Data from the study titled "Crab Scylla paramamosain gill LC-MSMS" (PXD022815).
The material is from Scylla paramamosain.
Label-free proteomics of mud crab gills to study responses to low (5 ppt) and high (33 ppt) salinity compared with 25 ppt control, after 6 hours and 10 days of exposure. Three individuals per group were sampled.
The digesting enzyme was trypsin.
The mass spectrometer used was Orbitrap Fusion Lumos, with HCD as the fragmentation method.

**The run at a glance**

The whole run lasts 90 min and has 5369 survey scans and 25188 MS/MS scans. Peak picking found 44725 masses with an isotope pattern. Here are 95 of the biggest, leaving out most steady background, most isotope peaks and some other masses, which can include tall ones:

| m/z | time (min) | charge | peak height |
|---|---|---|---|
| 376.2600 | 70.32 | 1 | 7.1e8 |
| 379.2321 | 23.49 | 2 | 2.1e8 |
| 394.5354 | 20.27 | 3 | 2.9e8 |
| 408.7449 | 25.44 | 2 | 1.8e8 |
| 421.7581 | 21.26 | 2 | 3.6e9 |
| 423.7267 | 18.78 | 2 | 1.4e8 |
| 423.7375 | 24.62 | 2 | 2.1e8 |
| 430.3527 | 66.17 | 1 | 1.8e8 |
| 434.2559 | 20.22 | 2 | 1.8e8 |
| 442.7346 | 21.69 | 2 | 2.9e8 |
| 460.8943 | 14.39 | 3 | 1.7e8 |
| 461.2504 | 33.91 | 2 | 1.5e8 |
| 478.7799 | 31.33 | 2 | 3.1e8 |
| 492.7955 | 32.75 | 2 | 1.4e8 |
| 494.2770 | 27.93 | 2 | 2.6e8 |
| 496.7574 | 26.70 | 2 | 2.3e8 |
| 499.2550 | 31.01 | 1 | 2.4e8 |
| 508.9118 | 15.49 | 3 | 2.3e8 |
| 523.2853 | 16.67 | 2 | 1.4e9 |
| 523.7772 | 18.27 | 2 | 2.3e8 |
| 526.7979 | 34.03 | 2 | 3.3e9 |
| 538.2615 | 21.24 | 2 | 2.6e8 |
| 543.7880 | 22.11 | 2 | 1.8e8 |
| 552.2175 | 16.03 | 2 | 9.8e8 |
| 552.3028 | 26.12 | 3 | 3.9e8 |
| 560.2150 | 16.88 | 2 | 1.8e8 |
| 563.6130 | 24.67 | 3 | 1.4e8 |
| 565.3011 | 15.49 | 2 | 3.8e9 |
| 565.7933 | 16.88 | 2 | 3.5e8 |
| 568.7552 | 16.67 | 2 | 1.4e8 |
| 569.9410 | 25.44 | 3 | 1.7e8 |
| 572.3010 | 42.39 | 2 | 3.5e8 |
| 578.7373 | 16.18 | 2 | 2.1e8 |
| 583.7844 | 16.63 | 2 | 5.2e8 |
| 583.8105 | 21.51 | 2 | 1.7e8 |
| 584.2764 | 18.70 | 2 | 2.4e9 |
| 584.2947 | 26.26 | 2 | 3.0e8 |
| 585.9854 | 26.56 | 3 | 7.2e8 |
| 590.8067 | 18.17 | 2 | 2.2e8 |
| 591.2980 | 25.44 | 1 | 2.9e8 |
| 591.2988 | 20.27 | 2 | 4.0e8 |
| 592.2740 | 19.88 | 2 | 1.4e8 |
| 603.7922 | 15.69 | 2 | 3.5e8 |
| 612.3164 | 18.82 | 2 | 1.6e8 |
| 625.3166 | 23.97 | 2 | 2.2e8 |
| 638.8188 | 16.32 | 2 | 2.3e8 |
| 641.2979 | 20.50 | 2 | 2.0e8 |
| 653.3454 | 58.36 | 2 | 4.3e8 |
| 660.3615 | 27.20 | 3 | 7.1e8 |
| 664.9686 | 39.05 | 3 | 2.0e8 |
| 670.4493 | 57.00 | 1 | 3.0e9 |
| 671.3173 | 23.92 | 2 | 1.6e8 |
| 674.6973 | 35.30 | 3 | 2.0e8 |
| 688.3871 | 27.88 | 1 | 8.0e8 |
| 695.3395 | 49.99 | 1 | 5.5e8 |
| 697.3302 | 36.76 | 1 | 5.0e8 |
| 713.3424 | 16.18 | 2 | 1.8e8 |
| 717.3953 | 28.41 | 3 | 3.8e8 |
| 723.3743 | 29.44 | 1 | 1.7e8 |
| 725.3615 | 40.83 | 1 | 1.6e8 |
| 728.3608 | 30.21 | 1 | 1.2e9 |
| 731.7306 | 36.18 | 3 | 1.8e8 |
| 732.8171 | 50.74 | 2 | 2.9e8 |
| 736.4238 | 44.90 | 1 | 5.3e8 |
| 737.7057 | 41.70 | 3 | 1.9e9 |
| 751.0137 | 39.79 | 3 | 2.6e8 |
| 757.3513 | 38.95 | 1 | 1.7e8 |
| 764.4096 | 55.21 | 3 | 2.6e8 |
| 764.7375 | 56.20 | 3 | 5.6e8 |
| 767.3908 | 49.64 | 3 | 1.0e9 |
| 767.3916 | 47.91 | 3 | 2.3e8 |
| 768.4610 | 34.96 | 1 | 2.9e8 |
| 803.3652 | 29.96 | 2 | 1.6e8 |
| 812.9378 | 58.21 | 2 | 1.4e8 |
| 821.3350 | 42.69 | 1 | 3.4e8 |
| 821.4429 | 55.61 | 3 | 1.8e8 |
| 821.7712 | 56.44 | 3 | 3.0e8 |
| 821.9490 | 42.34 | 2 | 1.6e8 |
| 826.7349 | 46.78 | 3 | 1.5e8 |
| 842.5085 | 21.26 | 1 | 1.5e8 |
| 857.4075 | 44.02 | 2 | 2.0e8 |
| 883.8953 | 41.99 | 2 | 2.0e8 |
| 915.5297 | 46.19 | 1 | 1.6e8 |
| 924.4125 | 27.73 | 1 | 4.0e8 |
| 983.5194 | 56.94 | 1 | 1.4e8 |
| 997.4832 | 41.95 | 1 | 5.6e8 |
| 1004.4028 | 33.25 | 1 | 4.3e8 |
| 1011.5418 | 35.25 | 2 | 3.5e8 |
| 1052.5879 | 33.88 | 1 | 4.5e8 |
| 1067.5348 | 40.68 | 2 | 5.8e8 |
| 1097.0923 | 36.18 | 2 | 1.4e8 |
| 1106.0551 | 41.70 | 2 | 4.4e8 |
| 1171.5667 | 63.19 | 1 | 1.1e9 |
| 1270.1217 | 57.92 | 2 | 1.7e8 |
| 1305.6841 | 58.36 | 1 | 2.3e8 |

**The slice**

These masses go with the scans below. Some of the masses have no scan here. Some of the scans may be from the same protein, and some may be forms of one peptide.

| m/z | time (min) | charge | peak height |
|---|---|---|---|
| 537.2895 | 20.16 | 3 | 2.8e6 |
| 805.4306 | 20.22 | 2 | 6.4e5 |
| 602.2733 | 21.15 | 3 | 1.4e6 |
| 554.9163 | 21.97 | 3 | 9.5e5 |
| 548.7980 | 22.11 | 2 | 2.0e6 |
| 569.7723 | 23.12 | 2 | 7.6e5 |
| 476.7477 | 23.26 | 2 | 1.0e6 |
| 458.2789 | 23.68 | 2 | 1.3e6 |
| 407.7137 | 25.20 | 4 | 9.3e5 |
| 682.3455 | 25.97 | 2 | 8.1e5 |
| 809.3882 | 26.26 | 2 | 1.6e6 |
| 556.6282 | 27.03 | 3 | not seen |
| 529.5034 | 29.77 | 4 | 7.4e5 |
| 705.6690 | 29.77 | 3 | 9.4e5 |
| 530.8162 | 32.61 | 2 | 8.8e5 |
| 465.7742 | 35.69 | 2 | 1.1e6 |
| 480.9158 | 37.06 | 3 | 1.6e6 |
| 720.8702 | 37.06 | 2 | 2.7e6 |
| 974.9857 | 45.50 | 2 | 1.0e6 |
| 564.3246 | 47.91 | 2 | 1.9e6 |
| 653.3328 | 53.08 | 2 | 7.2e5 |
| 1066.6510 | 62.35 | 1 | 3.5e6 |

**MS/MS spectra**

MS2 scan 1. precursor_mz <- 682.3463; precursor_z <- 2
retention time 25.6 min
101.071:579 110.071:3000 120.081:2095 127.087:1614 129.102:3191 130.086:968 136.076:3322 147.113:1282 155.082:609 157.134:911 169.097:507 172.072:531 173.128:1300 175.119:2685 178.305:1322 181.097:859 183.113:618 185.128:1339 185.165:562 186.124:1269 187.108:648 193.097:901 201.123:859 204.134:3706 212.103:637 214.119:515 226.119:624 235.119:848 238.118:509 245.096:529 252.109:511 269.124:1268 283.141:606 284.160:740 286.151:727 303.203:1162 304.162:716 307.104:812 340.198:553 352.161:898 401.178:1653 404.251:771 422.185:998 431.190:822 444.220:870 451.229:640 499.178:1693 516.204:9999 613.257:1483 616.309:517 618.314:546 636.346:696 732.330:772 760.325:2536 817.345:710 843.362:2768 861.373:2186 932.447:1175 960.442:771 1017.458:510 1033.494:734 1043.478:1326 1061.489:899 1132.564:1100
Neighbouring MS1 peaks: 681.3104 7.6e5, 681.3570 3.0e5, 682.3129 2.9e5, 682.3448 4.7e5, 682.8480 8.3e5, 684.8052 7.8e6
Fragment matches:
  147.113 y1
  204.134 y2
  303.203 y3
  404.251 y4
  286.151 b2
  401.178 b3
  516.204 b4
  613.257 b5
  760.325 b6
  861.373 b7
  431.190 b7++
  960.442 b8
  1061.489 b9
  129.102 y1-H2O
  130.086 y1-NH3
  186.124 y2-H2O
  187.108 y2-NH3
  269.124 b2-NH3
  499.178 b4-NH3
  843.362 b7-H2O
  422.185 b7-H2O++
  1043.478 b9-H2O
  732.330 a6
  932.447 a8
  1033.494 a9
  173.128 internal TV-CO
  183.113 internal TV-H2O
  201.123 internal TV
  120.081 immonium F
Best candidate: REDDPFTVTVGK
Certainty: high, 99%
Alternatives: none
From: Nucleoside phosphorylase domain-containing protein (O3P69_014619, A0AAW0TY48)

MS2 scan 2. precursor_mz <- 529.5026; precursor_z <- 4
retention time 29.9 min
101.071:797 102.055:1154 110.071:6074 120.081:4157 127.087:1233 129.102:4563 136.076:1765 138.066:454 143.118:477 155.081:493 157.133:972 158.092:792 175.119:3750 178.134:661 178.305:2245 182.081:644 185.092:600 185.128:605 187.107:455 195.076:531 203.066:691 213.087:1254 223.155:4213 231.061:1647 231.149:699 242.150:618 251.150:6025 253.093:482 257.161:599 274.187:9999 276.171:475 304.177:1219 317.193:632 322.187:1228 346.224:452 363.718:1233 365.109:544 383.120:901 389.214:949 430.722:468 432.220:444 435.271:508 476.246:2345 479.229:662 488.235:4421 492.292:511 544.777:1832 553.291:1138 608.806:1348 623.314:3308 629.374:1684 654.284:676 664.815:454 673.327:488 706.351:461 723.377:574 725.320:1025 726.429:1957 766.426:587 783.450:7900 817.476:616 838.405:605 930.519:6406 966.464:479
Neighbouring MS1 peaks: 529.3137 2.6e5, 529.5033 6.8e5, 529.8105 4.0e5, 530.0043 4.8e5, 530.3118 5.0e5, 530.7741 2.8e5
Fragment matches:
  175.119 y1
  274.187 y2
  389.214 y3
  476.246 y4
  623.314 y5
  251.150 b2
  322.187 b3
  435.271 b4
  492.292 b5
  723.377 b8
  430.722 b9++
  488.235 b10++
  544.777 b11++
  608.806 b12++
  673.327 b13++
  158.092 y1-NH3
  257.161 y2-NH3
  706.351 y6-CH4SO
  304.177 b3-H2O
  479.229 b10-H2O++
  664.815 b13-NH3++
  223.155 a2
  157.133 internal LA-CO
  185.128 internal LA
  203.066 internal SD
  242.150 internal LQ
  253.093 internal HD
  101.071 immonium Q
  102.055 immonium E
  110.071 immonium H
  120.081 immonium F
Best candidate: HLALGSGSHDLQEM(ox)FSDVR
Certainty: high, 99%
Alternatives: none
From: Nucleoside phosphorylase domain-containing protein (O3P69_014619, A0AAW0TY48)

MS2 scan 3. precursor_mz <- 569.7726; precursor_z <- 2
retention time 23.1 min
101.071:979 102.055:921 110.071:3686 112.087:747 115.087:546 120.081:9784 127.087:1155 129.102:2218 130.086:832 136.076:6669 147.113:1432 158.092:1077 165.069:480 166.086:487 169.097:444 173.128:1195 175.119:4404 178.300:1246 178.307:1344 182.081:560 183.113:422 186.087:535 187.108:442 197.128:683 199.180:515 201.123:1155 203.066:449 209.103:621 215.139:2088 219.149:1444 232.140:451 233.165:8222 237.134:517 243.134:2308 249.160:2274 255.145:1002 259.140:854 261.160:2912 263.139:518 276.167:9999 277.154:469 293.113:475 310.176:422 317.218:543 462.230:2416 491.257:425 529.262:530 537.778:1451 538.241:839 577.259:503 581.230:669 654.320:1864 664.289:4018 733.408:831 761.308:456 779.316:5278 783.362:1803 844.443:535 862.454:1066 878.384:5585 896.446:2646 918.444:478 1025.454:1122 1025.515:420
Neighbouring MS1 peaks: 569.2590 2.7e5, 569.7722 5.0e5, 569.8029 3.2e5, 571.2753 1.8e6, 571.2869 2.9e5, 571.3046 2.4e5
Fragment matches:
  175.119 y1
  276.167 y2
  462.230 y4
  577.259 y5
  664.289 y6
  779.316 y7
  878.384 y8
  1025.454 y9
  261.160 b2
  158.092 y1-NH3
  259.140 y2-NH3
  761.308 y7-H2O
  233.165 a2
  203.066 internal DS
  112.087 immonium R-NH3
  120.081 immonium F
Best candidate: LFVDSDADTR
Certainty: high, 99%
Alternatives: none
From: uridine/cytidine kinase (O3P69_013380, A0AAW0U1C7)

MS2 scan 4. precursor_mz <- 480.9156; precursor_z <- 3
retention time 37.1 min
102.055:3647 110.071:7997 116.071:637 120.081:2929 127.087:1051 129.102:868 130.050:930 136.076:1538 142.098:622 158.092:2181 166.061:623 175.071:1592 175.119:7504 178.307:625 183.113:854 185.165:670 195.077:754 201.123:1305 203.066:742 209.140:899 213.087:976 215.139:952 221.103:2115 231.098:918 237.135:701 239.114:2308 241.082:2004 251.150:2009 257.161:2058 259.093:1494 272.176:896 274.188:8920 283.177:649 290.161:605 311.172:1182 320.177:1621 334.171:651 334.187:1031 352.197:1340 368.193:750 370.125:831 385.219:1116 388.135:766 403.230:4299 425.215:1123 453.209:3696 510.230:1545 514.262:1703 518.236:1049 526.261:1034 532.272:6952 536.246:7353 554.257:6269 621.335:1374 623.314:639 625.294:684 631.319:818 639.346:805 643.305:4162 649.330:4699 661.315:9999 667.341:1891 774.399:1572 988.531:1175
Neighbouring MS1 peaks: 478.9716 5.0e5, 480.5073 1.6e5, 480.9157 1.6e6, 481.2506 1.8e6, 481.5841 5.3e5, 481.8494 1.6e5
Fragment matches:
  175.119 y1
  274.188 y2
  403.230 y3
  532.272 y4
  661.315 y5
  774.399 y6
  988.531 y8
  203.066 b2
  453.209 b4
  554.257 b5
  667.341 b6
  334.171 b6++
  158.092 y1-NH3
  257.161 y2-NH3
  385.219 y3-H2O
  514.262 y4-H2O
  643.305 y5-H2O
  536.246 b5-H2O
  649.330 b6-H2O
  175.071 a2
  425.215 a4
  526.261 a5
  639.346 a6
  183.113 internal SI-H2O
  201.123 internal SI
  215.139 internal TL
  221.103 internal HT-H2O
  231.098 internal EE-CO
  239.114 internal HT
  241.082 internal EE-H2O
  251.150 internal IH
  259.093 internal EE
  334.187 internal IHT-H2O
  352.197 internal IHT
  370.125 internal EEE-H2O
  388.135 internal EEE
  102.055 immonium E
  110.071 immonium H
Best candidate: DSIHTLIEEEVR
Certainty: high, 99%
Alternatives: none
From: palmitoyl-protein hydrolase (O3P69_002570, A0AAW0UNW6)

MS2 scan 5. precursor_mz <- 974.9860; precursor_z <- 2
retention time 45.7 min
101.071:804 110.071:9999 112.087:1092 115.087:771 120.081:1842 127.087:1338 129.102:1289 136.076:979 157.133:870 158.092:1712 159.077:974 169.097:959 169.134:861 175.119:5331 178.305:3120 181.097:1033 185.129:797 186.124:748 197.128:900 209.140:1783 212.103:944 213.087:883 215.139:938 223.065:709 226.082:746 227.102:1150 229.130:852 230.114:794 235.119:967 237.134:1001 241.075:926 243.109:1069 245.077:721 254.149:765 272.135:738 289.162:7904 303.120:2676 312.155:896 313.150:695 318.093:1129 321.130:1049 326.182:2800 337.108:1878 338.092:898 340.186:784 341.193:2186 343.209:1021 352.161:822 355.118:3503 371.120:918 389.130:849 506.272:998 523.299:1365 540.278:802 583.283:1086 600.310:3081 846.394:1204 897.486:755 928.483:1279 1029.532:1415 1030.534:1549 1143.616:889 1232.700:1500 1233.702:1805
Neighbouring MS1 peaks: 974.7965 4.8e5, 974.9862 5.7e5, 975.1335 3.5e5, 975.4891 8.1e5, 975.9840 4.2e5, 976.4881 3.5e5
Fragment matches:
  175.119 y1
  289.162 y3
  600.310 y6
  928.483 y10
  1029.532 y11
  185.129 b2
  158.092 y1-NH3
  272.135 y3-NH3
  583.283 y6-NH3
  254.149 b3-H2O
  157.133 a2
  212.103 internal TGA-H2O
  230.114 internal TGA
  312.155 internal PVD
  318.093 internal SDD
  389.130 internal ASDD
  112.087 immonium R-NH3
  120.081 immonium F
  1030.534 y11 isotope
Best candidate: LASDDASFITGATVPVDGGR
Certainty: fairly high, 85%
Alternatives: none
From: Uncharacterized protein (O3P69_020355, A0AAW0TLD8)

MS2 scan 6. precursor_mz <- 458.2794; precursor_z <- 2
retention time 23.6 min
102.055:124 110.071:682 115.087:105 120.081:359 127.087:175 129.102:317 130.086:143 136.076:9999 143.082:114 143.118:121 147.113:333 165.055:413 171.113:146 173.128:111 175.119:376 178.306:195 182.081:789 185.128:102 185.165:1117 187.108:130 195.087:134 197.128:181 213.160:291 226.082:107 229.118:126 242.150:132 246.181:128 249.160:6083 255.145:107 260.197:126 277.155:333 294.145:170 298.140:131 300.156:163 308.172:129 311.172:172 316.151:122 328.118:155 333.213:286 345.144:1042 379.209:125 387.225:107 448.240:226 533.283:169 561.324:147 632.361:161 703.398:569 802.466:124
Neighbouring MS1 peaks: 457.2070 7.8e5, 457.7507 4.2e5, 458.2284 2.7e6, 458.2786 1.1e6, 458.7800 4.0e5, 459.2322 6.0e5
Fragment matches:
  147.113 y1
  246.181 y2
  333.213 y3
  448.240 y4
  561.324 y5
  632.361 y6
  703.398 y7
  802.466 y8
  213.160 b2
  129.102 y1-H2O
  130.086 y1-NH3
  308.172 y6-NH3++
  185.165 a2
Best candidate: IVAALDSVK
Certainty: fairly high, 90%
Alternatives: none
From: Phosphoglycerate kinase (O3P69_008036, A0AAW0T060)

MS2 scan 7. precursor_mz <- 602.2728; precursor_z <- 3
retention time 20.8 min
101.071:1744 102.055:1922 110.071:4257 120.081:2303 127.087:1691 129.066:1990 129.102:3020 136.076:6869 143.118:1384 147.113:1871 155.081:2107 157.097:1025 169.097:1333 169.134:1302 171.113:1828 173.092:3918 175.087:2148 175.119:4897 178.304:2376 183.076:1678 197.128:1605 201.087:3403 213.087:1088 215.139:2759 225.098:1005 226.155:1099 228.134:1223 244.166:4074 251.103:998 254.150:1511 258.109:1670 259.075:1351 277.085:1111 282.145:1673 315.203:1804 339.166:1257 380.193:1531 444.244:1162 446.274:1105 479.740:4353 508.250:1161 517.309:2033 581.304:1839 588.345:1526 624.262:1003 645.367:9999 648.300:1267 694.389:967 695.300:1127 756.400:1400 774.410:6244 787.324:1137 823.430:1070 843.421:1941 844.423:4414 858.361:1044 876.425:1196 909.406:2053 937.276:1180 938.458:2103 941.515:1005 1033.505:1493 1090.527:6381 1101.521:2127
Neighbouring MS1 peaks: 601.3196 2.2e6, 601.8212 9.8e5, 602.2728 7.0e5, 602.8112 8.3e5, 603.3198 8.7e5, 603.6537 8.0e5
Fragment matches:
  147.113 y1
  244.166 y2
  315.203 y3
  444.244 y4
  581.304 y5
  694.389 y6
  823.430 y7
  938.458 y8
  1101.521 y9
  201.087 b2
  129.102 y1-H2O
  226.155 y2-H2O
  183.076 b2-H2O
  282.145 b3-H2O
  339.166 b4-H2O
  102.055 a1
  173.092 a2
  228.134 internal AVG
  258.109 internal GAE
  380.193 internal ELH
  110.071 immonium H
  136.076 immonium Y
Best candidate: EAVGAEM(ox)YDELHEAPK
Certainty: high, 99%
Alternatives: none
From: Uncharacterized protein (O3P69_005677, A0AAW0U6N3)

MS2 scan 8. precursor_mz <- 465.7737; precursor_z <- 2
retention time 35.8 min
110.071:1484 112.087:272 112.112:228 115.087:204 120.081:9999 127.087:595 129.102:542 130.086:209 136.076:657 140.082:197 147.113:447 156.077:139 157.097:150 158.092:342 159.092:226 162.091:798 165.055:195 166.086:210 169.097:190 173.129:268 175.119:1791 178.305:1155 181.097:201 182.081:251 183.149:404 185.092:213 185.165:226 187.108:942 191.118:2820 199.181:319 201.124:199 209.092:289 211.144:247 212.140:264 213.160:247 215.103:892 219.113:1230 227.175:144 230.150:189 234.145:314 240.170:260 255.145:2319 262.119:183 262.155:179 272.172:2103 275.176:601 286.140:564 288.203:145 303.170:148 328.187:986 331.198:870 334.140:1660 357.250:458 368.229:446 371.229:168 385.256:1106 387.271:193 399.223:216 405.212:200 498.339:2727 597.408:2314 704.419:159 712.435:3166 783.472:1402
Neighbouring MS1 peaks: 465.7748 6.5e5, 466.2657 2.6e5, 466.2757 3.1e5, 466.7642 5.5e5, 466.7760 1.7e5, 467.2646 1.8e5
Fragment matches:
  175.119 y1
  272.172 y2
  385.256 y3
  498.339 y4
  597.408 y5
  712.435 y6
  783.472 y7
  219.113 b2
  334.140 b3
  158.092 y1-NH3
  255.145 y2-NH3
  368.229 y3-NH3
  191.118 a2
  183.149 internal IP-CO
  185.165 internal VI-CO
  187.108 internal DV-CO
  199.181 internal II-CO
  211.144 internal IP
  213.160 internal VI
  215.103 internal DV
  227.175 internal II
  286.140 internal ADV
  328.187 internal DVI
  399.223 internal ADVI
  112.087 immonium R-NH3
  120.081 immonium F
Best candidate: FADVIIPR
Certainty: high, 99%
Alternatives: none
From: uridine/cytidine kinase (O3P69_013380, A0AAW0U1C7)

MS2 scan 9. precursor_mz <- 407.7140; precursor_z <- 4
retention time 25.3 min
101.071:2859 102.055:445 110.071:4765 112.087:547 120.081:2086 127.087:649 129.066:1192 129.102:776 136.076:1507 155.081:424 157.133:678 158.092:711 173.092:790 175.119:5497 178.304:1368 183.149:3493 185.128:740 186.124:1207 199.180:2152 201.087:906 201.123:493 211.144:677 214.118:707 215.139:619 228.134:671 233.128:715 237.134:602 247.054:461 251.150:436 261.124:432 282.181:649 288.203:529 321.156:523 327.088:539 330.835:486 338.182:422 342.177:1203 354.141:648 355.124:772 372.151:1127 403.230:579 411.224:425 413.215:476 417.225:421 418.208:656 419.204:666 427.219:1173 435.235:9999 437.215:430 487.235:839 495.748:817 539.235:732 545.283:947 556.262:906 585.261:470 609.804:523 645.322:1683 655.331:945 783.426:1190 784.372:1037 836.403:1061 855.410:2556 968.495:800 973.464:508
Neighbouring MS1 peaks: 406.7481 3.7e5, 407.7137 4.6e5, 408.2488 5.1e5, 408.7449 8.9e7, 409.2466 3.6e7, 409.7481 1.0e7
Fragment matches:
  175.119 y1
  338.182 y2
  435.235 y3
  427.219 y6++
  495.748 y7++
  330.835 y7+++
  545.283 y8++
  609.804 y9++
  645.322 y10++
  129.066 b2
  158.092 y1-NH3
  321.156 y2-NH3
  417.225 y3-H2O
  418.208 y3-NH3
  836.403 y6-NH3
  973.464 y7-NH3
  487.235 y7-NH3++
  101.071 a2
  157.133 internal IA-CO
  173.092 internal AE-CO
  183.149 internal PI-CO
  185.128 internal IA
  201.087 internal AE
  211.144 internal PI
  233.128 internal PY-CO
  237.134 internal VH
  261.124 internal PY
  282.181 internal API
  411.224 internal PIAE
  419.204 internal FRD
  437.215 internal AEVH
  556.262 internal HFRD
  102.055 immonium E
  110.071 immonium H
  112.087 immonium R-NH3
  120.081 immonium F
  136.076 immonium Y
Best candidate: GAPIAEVHFRDPYR
Certainty: high, 99%
Alternatives: none
From: Large ribosomal subunit protein uL2 (O3P69_019233, A0AAW0SVU7)

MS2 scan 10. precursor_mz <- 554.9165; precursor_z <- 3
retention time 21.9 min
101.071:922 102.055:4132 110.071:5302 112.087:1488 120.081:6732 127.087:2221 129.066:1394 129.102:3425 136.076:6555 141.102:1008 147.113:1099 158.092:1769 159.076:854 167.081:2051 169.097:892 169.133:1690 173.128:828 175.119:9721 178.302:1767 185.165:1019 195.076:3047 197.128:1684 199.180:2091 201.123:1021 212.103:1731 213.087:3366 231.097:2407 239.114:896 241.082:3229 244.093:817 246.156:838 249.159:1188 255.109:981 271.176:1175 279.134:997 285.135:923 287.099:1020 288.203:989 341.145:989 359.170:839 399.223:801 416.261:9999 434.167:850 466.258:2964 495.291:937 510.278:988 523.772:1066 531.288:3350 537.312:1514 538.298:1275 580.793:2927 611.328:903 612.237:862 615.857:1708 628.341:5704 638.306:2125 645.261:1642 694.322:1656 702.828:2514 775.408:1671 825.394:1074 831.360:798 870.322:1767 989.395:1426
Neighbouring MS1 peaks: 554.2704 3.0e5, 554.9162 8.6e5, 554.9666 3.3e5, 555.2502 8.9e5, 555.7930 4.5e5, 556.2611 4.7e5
Fragment matches:
  175.119 y1
  288.203 y2
  416.261 y4
  531.288 y5
  628.341 y6
  775.408 y7
  466.258 y8++
  523.772 y9++
  580.793 y10++
  638.306 y11++
  702.828 y12++
  158.092 y1-NH3
  271.176 y2-NH3
  241.082 b2-H2O
  870.322 b7-H2O
  102.055 a1
  231.097 a2
  101.071 internal GA-CO
  129.066 internal GA
  213.087 internal PD
  244.093 internal DGA
  341.145 internal PDGA
  112.087 immonium R-NH3
  120.081 immonium F
Best candidate: EEEDNDRFPDGALR
Certainty: high, 99%
Alternatives: none
From: Nucleoside phosphorylase domain-containing protein (O3P69_014619, A0AAW0TY48)

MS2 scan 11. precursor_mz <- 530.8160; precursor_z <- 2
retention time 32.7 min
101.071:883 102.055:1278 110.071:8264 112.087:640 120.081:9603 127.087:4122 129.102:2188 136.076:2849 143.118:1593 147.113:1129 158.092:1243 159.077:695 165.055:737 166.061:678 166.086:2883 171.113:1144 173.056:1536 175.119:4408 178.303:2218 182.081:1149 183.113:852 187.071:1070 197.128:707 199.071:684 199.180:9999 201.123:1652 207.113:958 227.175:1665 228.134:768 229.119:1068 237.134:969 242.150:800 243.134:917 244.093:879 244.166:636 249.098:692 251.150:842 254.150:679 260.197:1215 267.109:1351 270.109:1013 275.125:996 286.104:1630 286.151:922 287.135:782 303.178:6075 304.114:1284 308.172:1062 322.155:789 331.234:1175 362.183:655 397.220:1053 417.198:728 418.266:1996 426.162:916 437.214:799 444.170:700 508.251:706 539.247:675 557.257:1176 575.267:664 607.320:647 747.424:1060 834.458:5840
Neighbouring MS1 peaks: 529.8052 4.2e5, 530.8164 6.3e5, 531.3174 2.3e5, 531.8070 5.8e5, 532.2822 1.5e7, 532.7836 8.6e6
Fragment matches:
  147.113 y1
  260.197 y2
  331.234 y3
  418.266 y4
  747.424 y7
  834.458 y8
  227.175 b2
  129.102 y1-H2O
  199.180 a2
  286.104 internal SSE-H2O
  304.114 internal SSE
  417.198 internal ISSE
  102.055 immonium E
Best candidate: LISSELSALK
Certainty: high, 99%
Alternatives: none
From: GTP:AMP phosphotransferase, mitochondrial (O3P69_005026, A0AAW0U9M2)

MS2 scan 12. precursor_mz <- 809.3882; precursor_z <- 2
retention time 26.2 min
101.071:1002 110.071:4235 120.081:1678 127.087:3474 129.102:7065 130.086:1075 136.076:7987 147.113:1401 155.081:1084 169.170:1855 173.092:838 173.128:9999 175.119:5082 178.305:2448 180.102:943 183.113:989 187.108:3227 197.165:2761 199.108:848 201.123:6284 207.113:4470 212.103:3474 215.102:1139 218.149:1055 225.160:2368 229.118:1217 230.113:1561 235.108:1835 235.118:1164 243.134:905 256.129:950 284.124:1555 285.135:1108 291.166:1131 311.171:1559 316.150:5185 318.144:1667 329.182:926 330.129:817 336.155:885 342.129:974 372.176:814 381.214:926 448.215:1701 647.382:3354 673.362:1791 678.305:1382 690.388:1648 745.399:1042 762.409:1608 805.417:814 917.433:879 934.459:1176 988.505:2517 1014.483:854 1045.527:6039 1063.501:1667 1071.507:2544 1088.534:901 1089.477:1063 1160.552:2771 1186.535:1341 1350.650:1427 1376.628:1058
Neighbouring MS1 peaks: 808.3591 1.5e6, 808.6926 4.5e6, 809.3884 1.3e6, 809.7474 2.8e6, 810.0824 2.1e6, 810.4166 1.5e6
Fragment matches:
  175.119 y1
  690.388 y6
  805.417 y7
  934.459 y8
  1088.534 y10
  201.123 b2
  316.150 b3
  673.362 y6-NH3
  917.433 y8-NH3
  1014.483 y9-NH3
  1071.507 y10-NH3
  1186.535 y11-NH3
  183.113 b2-H2O
  173.128 a2
  284.124 internal GPE
  330.129 internal DVD
  342.129 internal PED
Best candidate: SLDVDGPEDSSGIK(carb)R
Certainty: medium, 80%
Alternatives: none
From: palmitoyl-protein hydrolase (O3P69_002570, A0AAW0UNW6), if the peptide is right

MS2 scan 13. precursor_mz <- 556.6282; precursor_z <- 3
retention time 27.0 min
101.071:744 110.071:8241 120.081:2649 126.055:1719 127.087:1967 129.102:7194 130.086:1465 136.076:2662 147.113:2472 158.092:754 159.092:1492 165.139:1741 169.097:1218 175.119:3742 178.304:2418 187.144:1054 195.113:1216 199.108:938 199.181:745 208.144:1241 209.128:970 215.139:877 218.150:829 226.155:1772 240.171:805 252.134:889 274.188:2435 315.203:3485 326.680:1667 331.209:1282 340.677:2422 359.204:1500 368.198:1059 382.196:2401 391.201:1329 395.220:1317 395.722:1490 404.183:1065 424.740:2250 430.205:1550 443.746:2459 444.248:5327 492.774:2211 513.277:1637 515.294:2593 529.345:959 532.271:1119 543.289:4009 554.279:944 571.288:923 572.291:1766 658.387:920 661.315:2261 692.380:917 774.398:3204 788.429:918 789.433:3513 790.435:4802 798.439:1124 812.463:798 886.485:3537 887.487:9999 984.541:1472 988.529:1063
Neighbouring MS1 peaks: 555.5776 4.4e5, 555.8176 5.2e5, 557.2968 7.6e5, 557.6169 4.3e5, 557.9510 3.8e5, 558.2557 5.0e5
Relative to scan 4, the neutral mass is about 227.14 Da heavier. Recurring here: scan 4's y1, y2, y4, y5, y6 and y8. Moved by the same mass: that scan's b2 to 430.205 (b4 here).
Fragment matches:
  175.119 y1
  274.188 y2
  532.271 y4
  661.315 y5
  774.398 y6
  887.487 y7
  444.248 y7++
  988.529 y8
  430.205 b4
  543.289 b5
  340.677 b6++
  391.201 b7++
  158.092 y1-NH3
  382.196 b7-H2O++
  515.294 a5
  110.071 immonium H
Best candidate: ARDSIHTLIEEEVR
Certainty: high, 99%
Alternatives: none
From: palmitoyl-protein hydrolase (O3P69_002570, A0AAW0UNW6)

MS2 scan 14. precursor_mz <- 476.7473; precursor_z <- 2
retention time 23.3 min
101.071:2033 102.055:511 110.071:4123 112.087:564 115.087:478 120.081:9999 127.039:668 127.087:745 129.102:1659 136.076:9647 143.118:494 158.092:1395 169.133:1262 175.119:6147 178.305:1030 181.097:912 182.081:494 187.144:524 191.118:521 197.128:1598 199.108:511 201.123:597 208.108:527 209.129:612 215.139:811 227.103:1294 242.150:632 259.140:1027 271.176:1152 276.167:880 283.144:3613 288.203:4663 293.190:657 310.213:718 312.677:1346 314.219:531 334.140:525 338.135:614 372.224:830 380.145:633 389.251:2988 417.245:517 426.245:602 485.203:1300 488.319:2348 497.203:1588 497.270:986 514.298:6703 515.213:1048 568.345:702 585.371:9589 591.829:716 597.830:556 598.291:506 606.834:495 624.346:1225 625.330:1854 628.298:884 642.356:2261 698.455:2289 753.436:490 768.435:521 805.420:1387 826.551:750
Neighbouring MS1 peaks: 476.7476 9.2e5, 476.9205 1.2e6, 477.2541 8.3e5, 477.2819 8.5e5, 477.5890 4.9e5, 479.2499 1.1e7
Fragment matches:
  175.119 y1
  288.203 y2
  417.245 y3
  514.298 y4
  642.356 y5
  805.420 y6
  158.092 y1-NH3
  271.176 y2-NH3
  497.270 y4-NH3
  624.346 y5-H2O
  625.330 y5-NH3
  312.677 y5-H2O++
  283.144 a2
  199.108 internal PE-CO
  227.103 internal PE
  101.071 immonium Q
  102.055 immonium E
  112.087 immonium R-NH3
  120.081 immonium F
  136.076 immonium Y
Best candidate: FYQPEIR
Certainty: high, 99%
Alternatives: none
From: uridine/cytidine kinase (O3P69_013380, A0AAW0U1C7)

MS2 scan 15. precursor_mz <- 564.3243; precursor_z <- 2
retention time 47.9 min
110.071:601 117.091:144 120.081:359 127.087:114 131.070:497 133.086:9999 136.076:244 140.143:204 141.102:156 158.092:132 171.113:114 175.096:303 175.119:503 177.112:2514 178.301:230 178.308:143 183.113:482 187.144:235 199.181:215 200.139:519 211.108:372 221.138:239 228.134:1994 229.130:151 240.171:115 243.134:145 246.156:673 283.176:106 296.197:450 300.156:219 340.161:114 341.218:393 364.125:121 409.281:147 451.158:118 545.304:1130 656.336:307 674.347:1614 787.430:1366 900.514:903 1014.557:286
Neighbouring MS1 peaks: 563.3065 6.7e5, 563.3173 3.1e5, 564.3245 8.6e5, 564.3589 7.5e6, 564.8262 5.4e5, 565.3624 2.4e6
Fragment matches:
  175.119 y1
  246.156 y2
  545.304 y5
  674.347 y6
  787.430 y7
  900.514 y8
  1014.557 y9
  228.134 b2
  341.218 b3
  158.092 y1-NH3
  229.130 y2-NH3
  656.336 y6-H2O
  211.108 b2-NH3
  200.139 a2
  300.156 internal LEG
Best candidate: LNLLEGLEAR
Certainty: high, 99%
Alternatives: none
From: Hyaluronidase (O3P69_016102, A0AAW0TBH8)

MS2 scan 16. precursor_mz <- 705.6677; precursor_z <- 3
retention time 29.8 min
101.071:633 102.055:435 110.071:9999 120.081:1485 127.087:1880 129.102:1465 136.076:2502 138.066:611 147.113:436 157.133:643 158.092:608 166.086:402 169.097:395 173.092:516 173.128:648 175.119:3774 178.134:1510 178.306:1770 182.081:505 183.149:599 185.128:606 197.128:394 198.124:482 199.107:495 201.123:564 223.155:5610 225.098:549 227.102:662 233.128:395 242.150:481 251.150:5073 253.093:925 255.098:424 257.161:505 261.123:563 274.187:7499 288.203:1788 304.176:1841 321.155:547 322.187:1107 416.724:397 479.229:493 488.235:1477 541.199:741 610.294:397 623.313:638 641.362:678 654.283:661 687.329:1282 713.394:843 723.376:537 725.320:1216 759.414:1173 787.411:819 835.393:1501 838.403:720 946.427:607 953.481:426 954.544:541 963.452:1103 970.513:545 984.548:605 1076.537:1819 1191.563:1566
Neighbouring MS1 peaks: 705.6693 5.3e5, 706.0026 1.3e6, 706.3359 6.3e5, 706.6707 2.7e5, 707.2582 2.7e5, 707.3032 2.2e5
The same neutral mass as scan 2, at another charge and at about the same time. The peaks in common include scan 2's b2, b3, b8, b10++, y1, y2 and y5.
Fragment matches:
  175.119 y1
  274.187 y2
  623.313 y5
  251.150 b2
  322.187 b3
  723.376 b8
  488.235 b10++
  158.092 y1-NH3
  257.161 y2-NH3
  835.393 y7-CH4SO
  963.452 y8-CH4SO
  1076.537 y9-CH4SO
  1191.563 y10-CH4SO
  304.176 b3-H2O
  479.229 b10-H2O++
  223.155 a2
  157.133 internal LA-CO
  185.128 internal LA
  225.098 internal SH
  242.150 internal LQ
  253.093 internal HD
  101.071 immonium Q
  102.055 immonium E
  110.071 immonium H
  120.081 immonium F
Best candidate: HLALGSGSHDLQEM(ox)FSDVR
Certainty: medium, 80%
Alternatives: none
From: Nucleoside phosphorylase domain-containing protein (O3P69_014619, A0AAW0TY48), if the peptide is right

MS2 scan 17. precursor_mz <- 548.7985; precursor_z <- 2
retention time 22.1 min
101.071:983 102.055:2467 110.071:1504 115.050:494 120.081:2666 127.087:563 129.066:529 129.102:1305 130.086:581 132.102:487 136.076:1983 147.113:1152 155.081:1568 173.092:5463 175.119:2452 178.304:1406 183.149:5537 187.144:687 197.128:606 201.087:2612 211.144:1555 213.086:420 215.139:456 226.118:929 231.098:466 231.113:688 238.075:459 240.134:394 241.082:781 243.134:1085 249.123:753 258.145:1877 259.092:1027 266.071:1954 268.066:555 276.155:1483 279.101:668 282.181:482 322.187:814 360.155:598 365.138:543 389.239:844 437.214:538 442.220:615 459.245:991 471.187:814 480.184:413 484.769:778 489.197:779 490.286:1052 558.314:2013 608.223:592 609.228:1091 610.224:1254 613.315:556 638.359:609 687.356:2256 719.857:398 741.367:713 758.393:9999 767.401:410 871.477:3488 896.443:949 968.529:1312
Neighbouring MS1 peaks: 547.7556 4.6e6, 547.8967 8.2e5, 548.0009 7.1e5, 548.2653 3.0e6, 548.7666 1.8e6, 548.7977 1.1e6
Fragment matches:
  175.119 y1
  322.187 y2
  459.245 y3
  558.314 y4
  687.356 y5
  758.393 y6
  871.477 y7
  968.529 y8
  484.769 y8++
  129.066 b2
  226.118 b3
  442.220 y3-NH3
  741.367 y6-NH3
  101.071 a2
  282.181 internal API
  437.214 internal AEVH
  102.055 immonium E
  110.071 immonium H
  120.081 immonium F
Best candidate: GAPIAEVHFR
Certainty: high, 99%
Alternatives: none
From: Large ribosomal subunit protein uL2 (O3P69_019233, A0AAW0SVU7)

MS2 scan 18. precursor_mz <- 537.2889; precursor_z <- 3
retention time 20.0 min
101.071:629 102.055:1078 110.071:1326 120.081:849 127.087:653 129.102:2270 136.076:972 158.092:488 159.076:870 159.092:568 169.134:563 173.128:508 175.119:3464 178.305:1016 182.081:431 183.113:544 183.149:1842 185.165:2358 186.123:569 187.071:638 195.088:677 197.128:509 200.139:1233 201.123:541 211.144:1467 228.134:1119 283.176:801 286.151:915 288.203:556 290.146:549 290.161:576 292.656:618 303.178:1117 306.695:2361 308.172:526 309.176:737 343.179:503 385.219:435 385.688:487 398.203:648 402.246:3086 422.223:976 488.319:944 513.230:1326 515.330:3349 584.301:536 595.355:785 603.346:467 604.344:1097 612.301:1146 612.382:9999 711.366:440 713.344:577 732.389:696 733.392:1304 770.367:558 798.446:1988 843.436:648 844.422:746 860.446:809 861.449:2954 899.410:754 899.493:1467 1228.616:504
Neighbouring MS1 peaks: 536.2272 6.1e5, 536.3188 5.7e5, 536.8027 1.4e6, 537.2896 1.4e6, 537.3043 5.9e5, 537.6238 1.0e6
Fragment matches:
  175.119 y1
  303.178 y2
  402.246 y3
  515.330 y4
  612.382 y5
  306.695 y5++
  798.446 y7
  899.493 y8
  1228.616 y11
  197.128 b2
  612.301 b6
  711.366 b7
  158.092 y1-NH3
  286.151 y2-NH3
  385.219 y3-NH3
  595.355 y5-NH3
  183.113 b4-NH3++
  169.134 a2
  584.301 a6
  159.076 internal TG
  173.128 internal VT-CO
  183.149 internal PL-CO
  186.123 internal GK
  187.071 internal GE
  200.139 internal VQ-CO
  201.123 internal VT
  211.144 internal PL
  228.134 internal VQ
  283.176 internal PGK
  398.203 internal PGKD
  513.230 internal PGKDD
  101.071 immonium Q
  102.055 immonium E
Best candidate: VPGKDDVTGEPLVQR
Certainty: high, 99%
Alternatives: none
From: GTP:AMP phosphotransferase, mitochondrial (O3P69_005026, A0AAW0U9M2)
Probably co-isolated: VIQEDTVIR, charge 2, m/z 536.80; its peaks: y2 288.203, y4 488.319, y5 603.346, y6 732.389, y7 860.446

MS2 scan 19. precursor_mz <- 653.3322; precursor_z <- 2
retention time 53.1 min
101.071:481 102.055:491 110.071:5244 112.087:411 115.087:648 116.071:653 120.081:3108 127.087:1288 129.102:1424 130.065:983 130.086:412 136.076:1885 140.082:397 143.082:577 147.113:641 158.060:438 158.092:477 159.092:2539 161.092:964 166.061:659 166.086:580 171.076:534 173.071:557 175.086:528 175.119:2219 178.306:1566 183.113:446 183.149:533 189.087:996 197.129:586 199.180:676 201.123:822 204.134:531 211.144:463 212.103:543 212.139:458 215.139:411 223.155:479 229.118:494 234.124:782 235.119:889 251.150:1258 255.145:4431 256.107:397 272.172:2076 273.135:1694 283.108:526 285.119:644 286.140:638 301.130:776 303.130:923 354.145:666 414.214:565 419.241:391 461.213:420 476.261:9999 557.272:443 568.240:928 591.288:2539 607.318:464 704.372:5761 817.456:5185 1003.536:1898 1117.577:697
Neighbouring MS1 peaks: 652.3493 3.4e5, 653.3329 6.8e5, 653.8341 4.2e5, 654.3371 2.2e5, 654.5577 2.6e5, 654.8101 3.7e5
Fragment matches:
  175.119 y1
  272.172 y2
  419.241 y3
  476.261 y4
  591.288 y5
  704.372 y6
  817.456 y7
  1003.536 y8
  1117.577 y9
  189.087 b2
  303.130 b3
  158.092 y1-NH3
  255.145 y2-NH3
  171.076 b2-H2O
  285.119 b3-H2O
  161.092 a2
  201.123 internal LD-CO
  229.118 internal LD
  273.135 internal NW-CO
  286.140 internal LDG
  301.130 internal NW
  414.214 internal NWL
  112.087 immonium R-NH3
  120.081 immonium F
  159.092 immonium W
Best candidate: TSNWLLDGFPR
Certainty: high, 99%
Alternatives: none
From: GTP:AMP phosphotransferase, mitochondrial (O3P69_005026, A0AAW0U9M2)

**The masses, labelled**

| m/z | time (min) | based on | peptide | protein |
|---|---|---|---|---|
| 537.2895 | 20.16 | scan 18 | VPGKDDVTGEPLVQR | GTP:AMP phosphotransferase, mitochondrial (A0AAW0U9M2) |
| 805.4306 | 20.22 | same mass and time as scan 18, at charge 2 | VPGKDDVTGEPLVQR | GTP:AMP phosphotransferase, mitochondrial (A0AAW0U9M2) |
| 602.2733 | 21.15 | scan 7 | EAVGAEM(ox)YDELHEAPK | Uncharacterized protein (A0AAW0U6N3) |
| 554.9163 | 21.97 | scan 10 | EEEDNDRFPDGALR | Nucleoside phosphorylase domain-containing protein (A0AAW0TY48) |
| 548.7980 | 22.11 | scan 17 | GAPIAEVHFR | Large ribosomal subunit protein uL2 (A0AAW0SVU7) |
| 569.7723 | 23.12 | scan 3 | LFVDSDADTR | uridine/cytidine kinase (A0AAW0U1C7) |
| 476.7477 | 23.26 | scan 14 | FYQPEIR | uridine/cytidine kinase (A0AAW0U1C7) |
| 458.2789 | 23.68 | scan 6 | IVAALDSVK | Phosphoglycerate kinase (A0AAW0T060) |
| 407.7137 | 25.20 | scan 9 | GAPIAEVHFRDPYR | Large ribosomal subunit protein uL2 (A0AAW0SVU7) |
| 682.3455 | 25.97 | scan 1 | REDDPFTVTVGK | Nucleoside phosphorylase domain-containing protein (A0AAW0TY48) |
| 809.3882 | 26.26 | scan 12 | SLDVDGPEDSSGIK(carb)R (uncertain) | palmitoyl-protein hydrolase (A0AAW0UNW6), if the peptide is right |
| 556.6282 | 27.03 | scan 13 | ARDSIHTLIEEEVR | palmitoyl-protein hydrolase (A0AAW0UNW6) |
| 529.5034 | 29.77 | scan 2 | HLALGSGSHDLQEM(ox)FSDVR | Nucleoside phosphorylase domain-containing protein (A0AAW0TY48) |
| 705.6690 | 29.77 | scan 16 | HLALGSGSHDLQEM(ox)FSDVR (uncertain) | Nucleoside phosphorylase domain-containing protein (A0AAW0TY48), if the peptide is right |
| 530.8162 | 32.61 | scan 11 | LISSELSALK | GTP:AMP phosphotransferase, mitochondrial (A0AAW0U9M2) |
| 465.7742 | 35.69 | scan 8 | FADVIIPR | uridine/cytidine kinase (A0AAW0U1C7) |
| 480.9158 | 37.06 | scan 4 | DSIHTLIEEEVR | palmitoyl-protein hydrolase (A0AAW0UNW6) |
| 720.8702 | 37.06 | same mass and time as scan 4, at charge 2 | DSIHTLIEEEVR | palmitoyl-protein hydrolase (A0AAW0UNW6) |
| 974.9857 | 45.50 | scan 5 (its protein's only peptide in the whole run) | LASDDASFITGATVPVDGGR | Uncharacterized protein (A0AAW0TLD8) (rests on one peptide) |
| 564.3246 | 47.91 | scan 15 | LNLLEGLEAR | Hyaluronidase (A0AAW0TBH8) |
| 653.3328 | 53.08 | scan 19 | TSNWLLDGFPR | GTP:AMP phosphotransferase, mitochondrial (A0AAW0U9M2) |
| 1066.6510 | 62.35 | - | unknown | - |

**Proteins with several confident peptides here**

- Scans 1, 2 and 10: 3 peptides of Nucleoside phosphorylase domain-containing protein (O3P69_014619, A0AAW0TY48). These scans cover residues 8-21, 37-55 and 197-208 of its 341 residues. Scan 16 may belong here too.
- Scans 3, 8 and 14: 3 peptides of uridine/cytidine kinase (O3P69_013380, A0AAW0U1C7). These scans cover residues 232-238, 245-254 and 295-302 of its 346 residues.
- Scans 4 and 13: 2 peptides of palmitoyl-protein hydrolase (O3P69_002570, A0AAW0UNW6). These scans cover residues 92-105 of its 225 residues. Scan 12 may belong here too.
- Scans 9 and 17: 2 peptides of Large ribosomal subunit protein uL2 (O3P69_019233, A0AAW0SVU7). These scans cover residues 55-68 of its 257 residues.
- Scans 11, 18 and 19: 3 peptides of GTP:AMP phosphotransferase, mitochondrial (O3P69_005026, A0AAW0U9M2). These scans cover residues 289-309 and 362-376 of its 438 residues.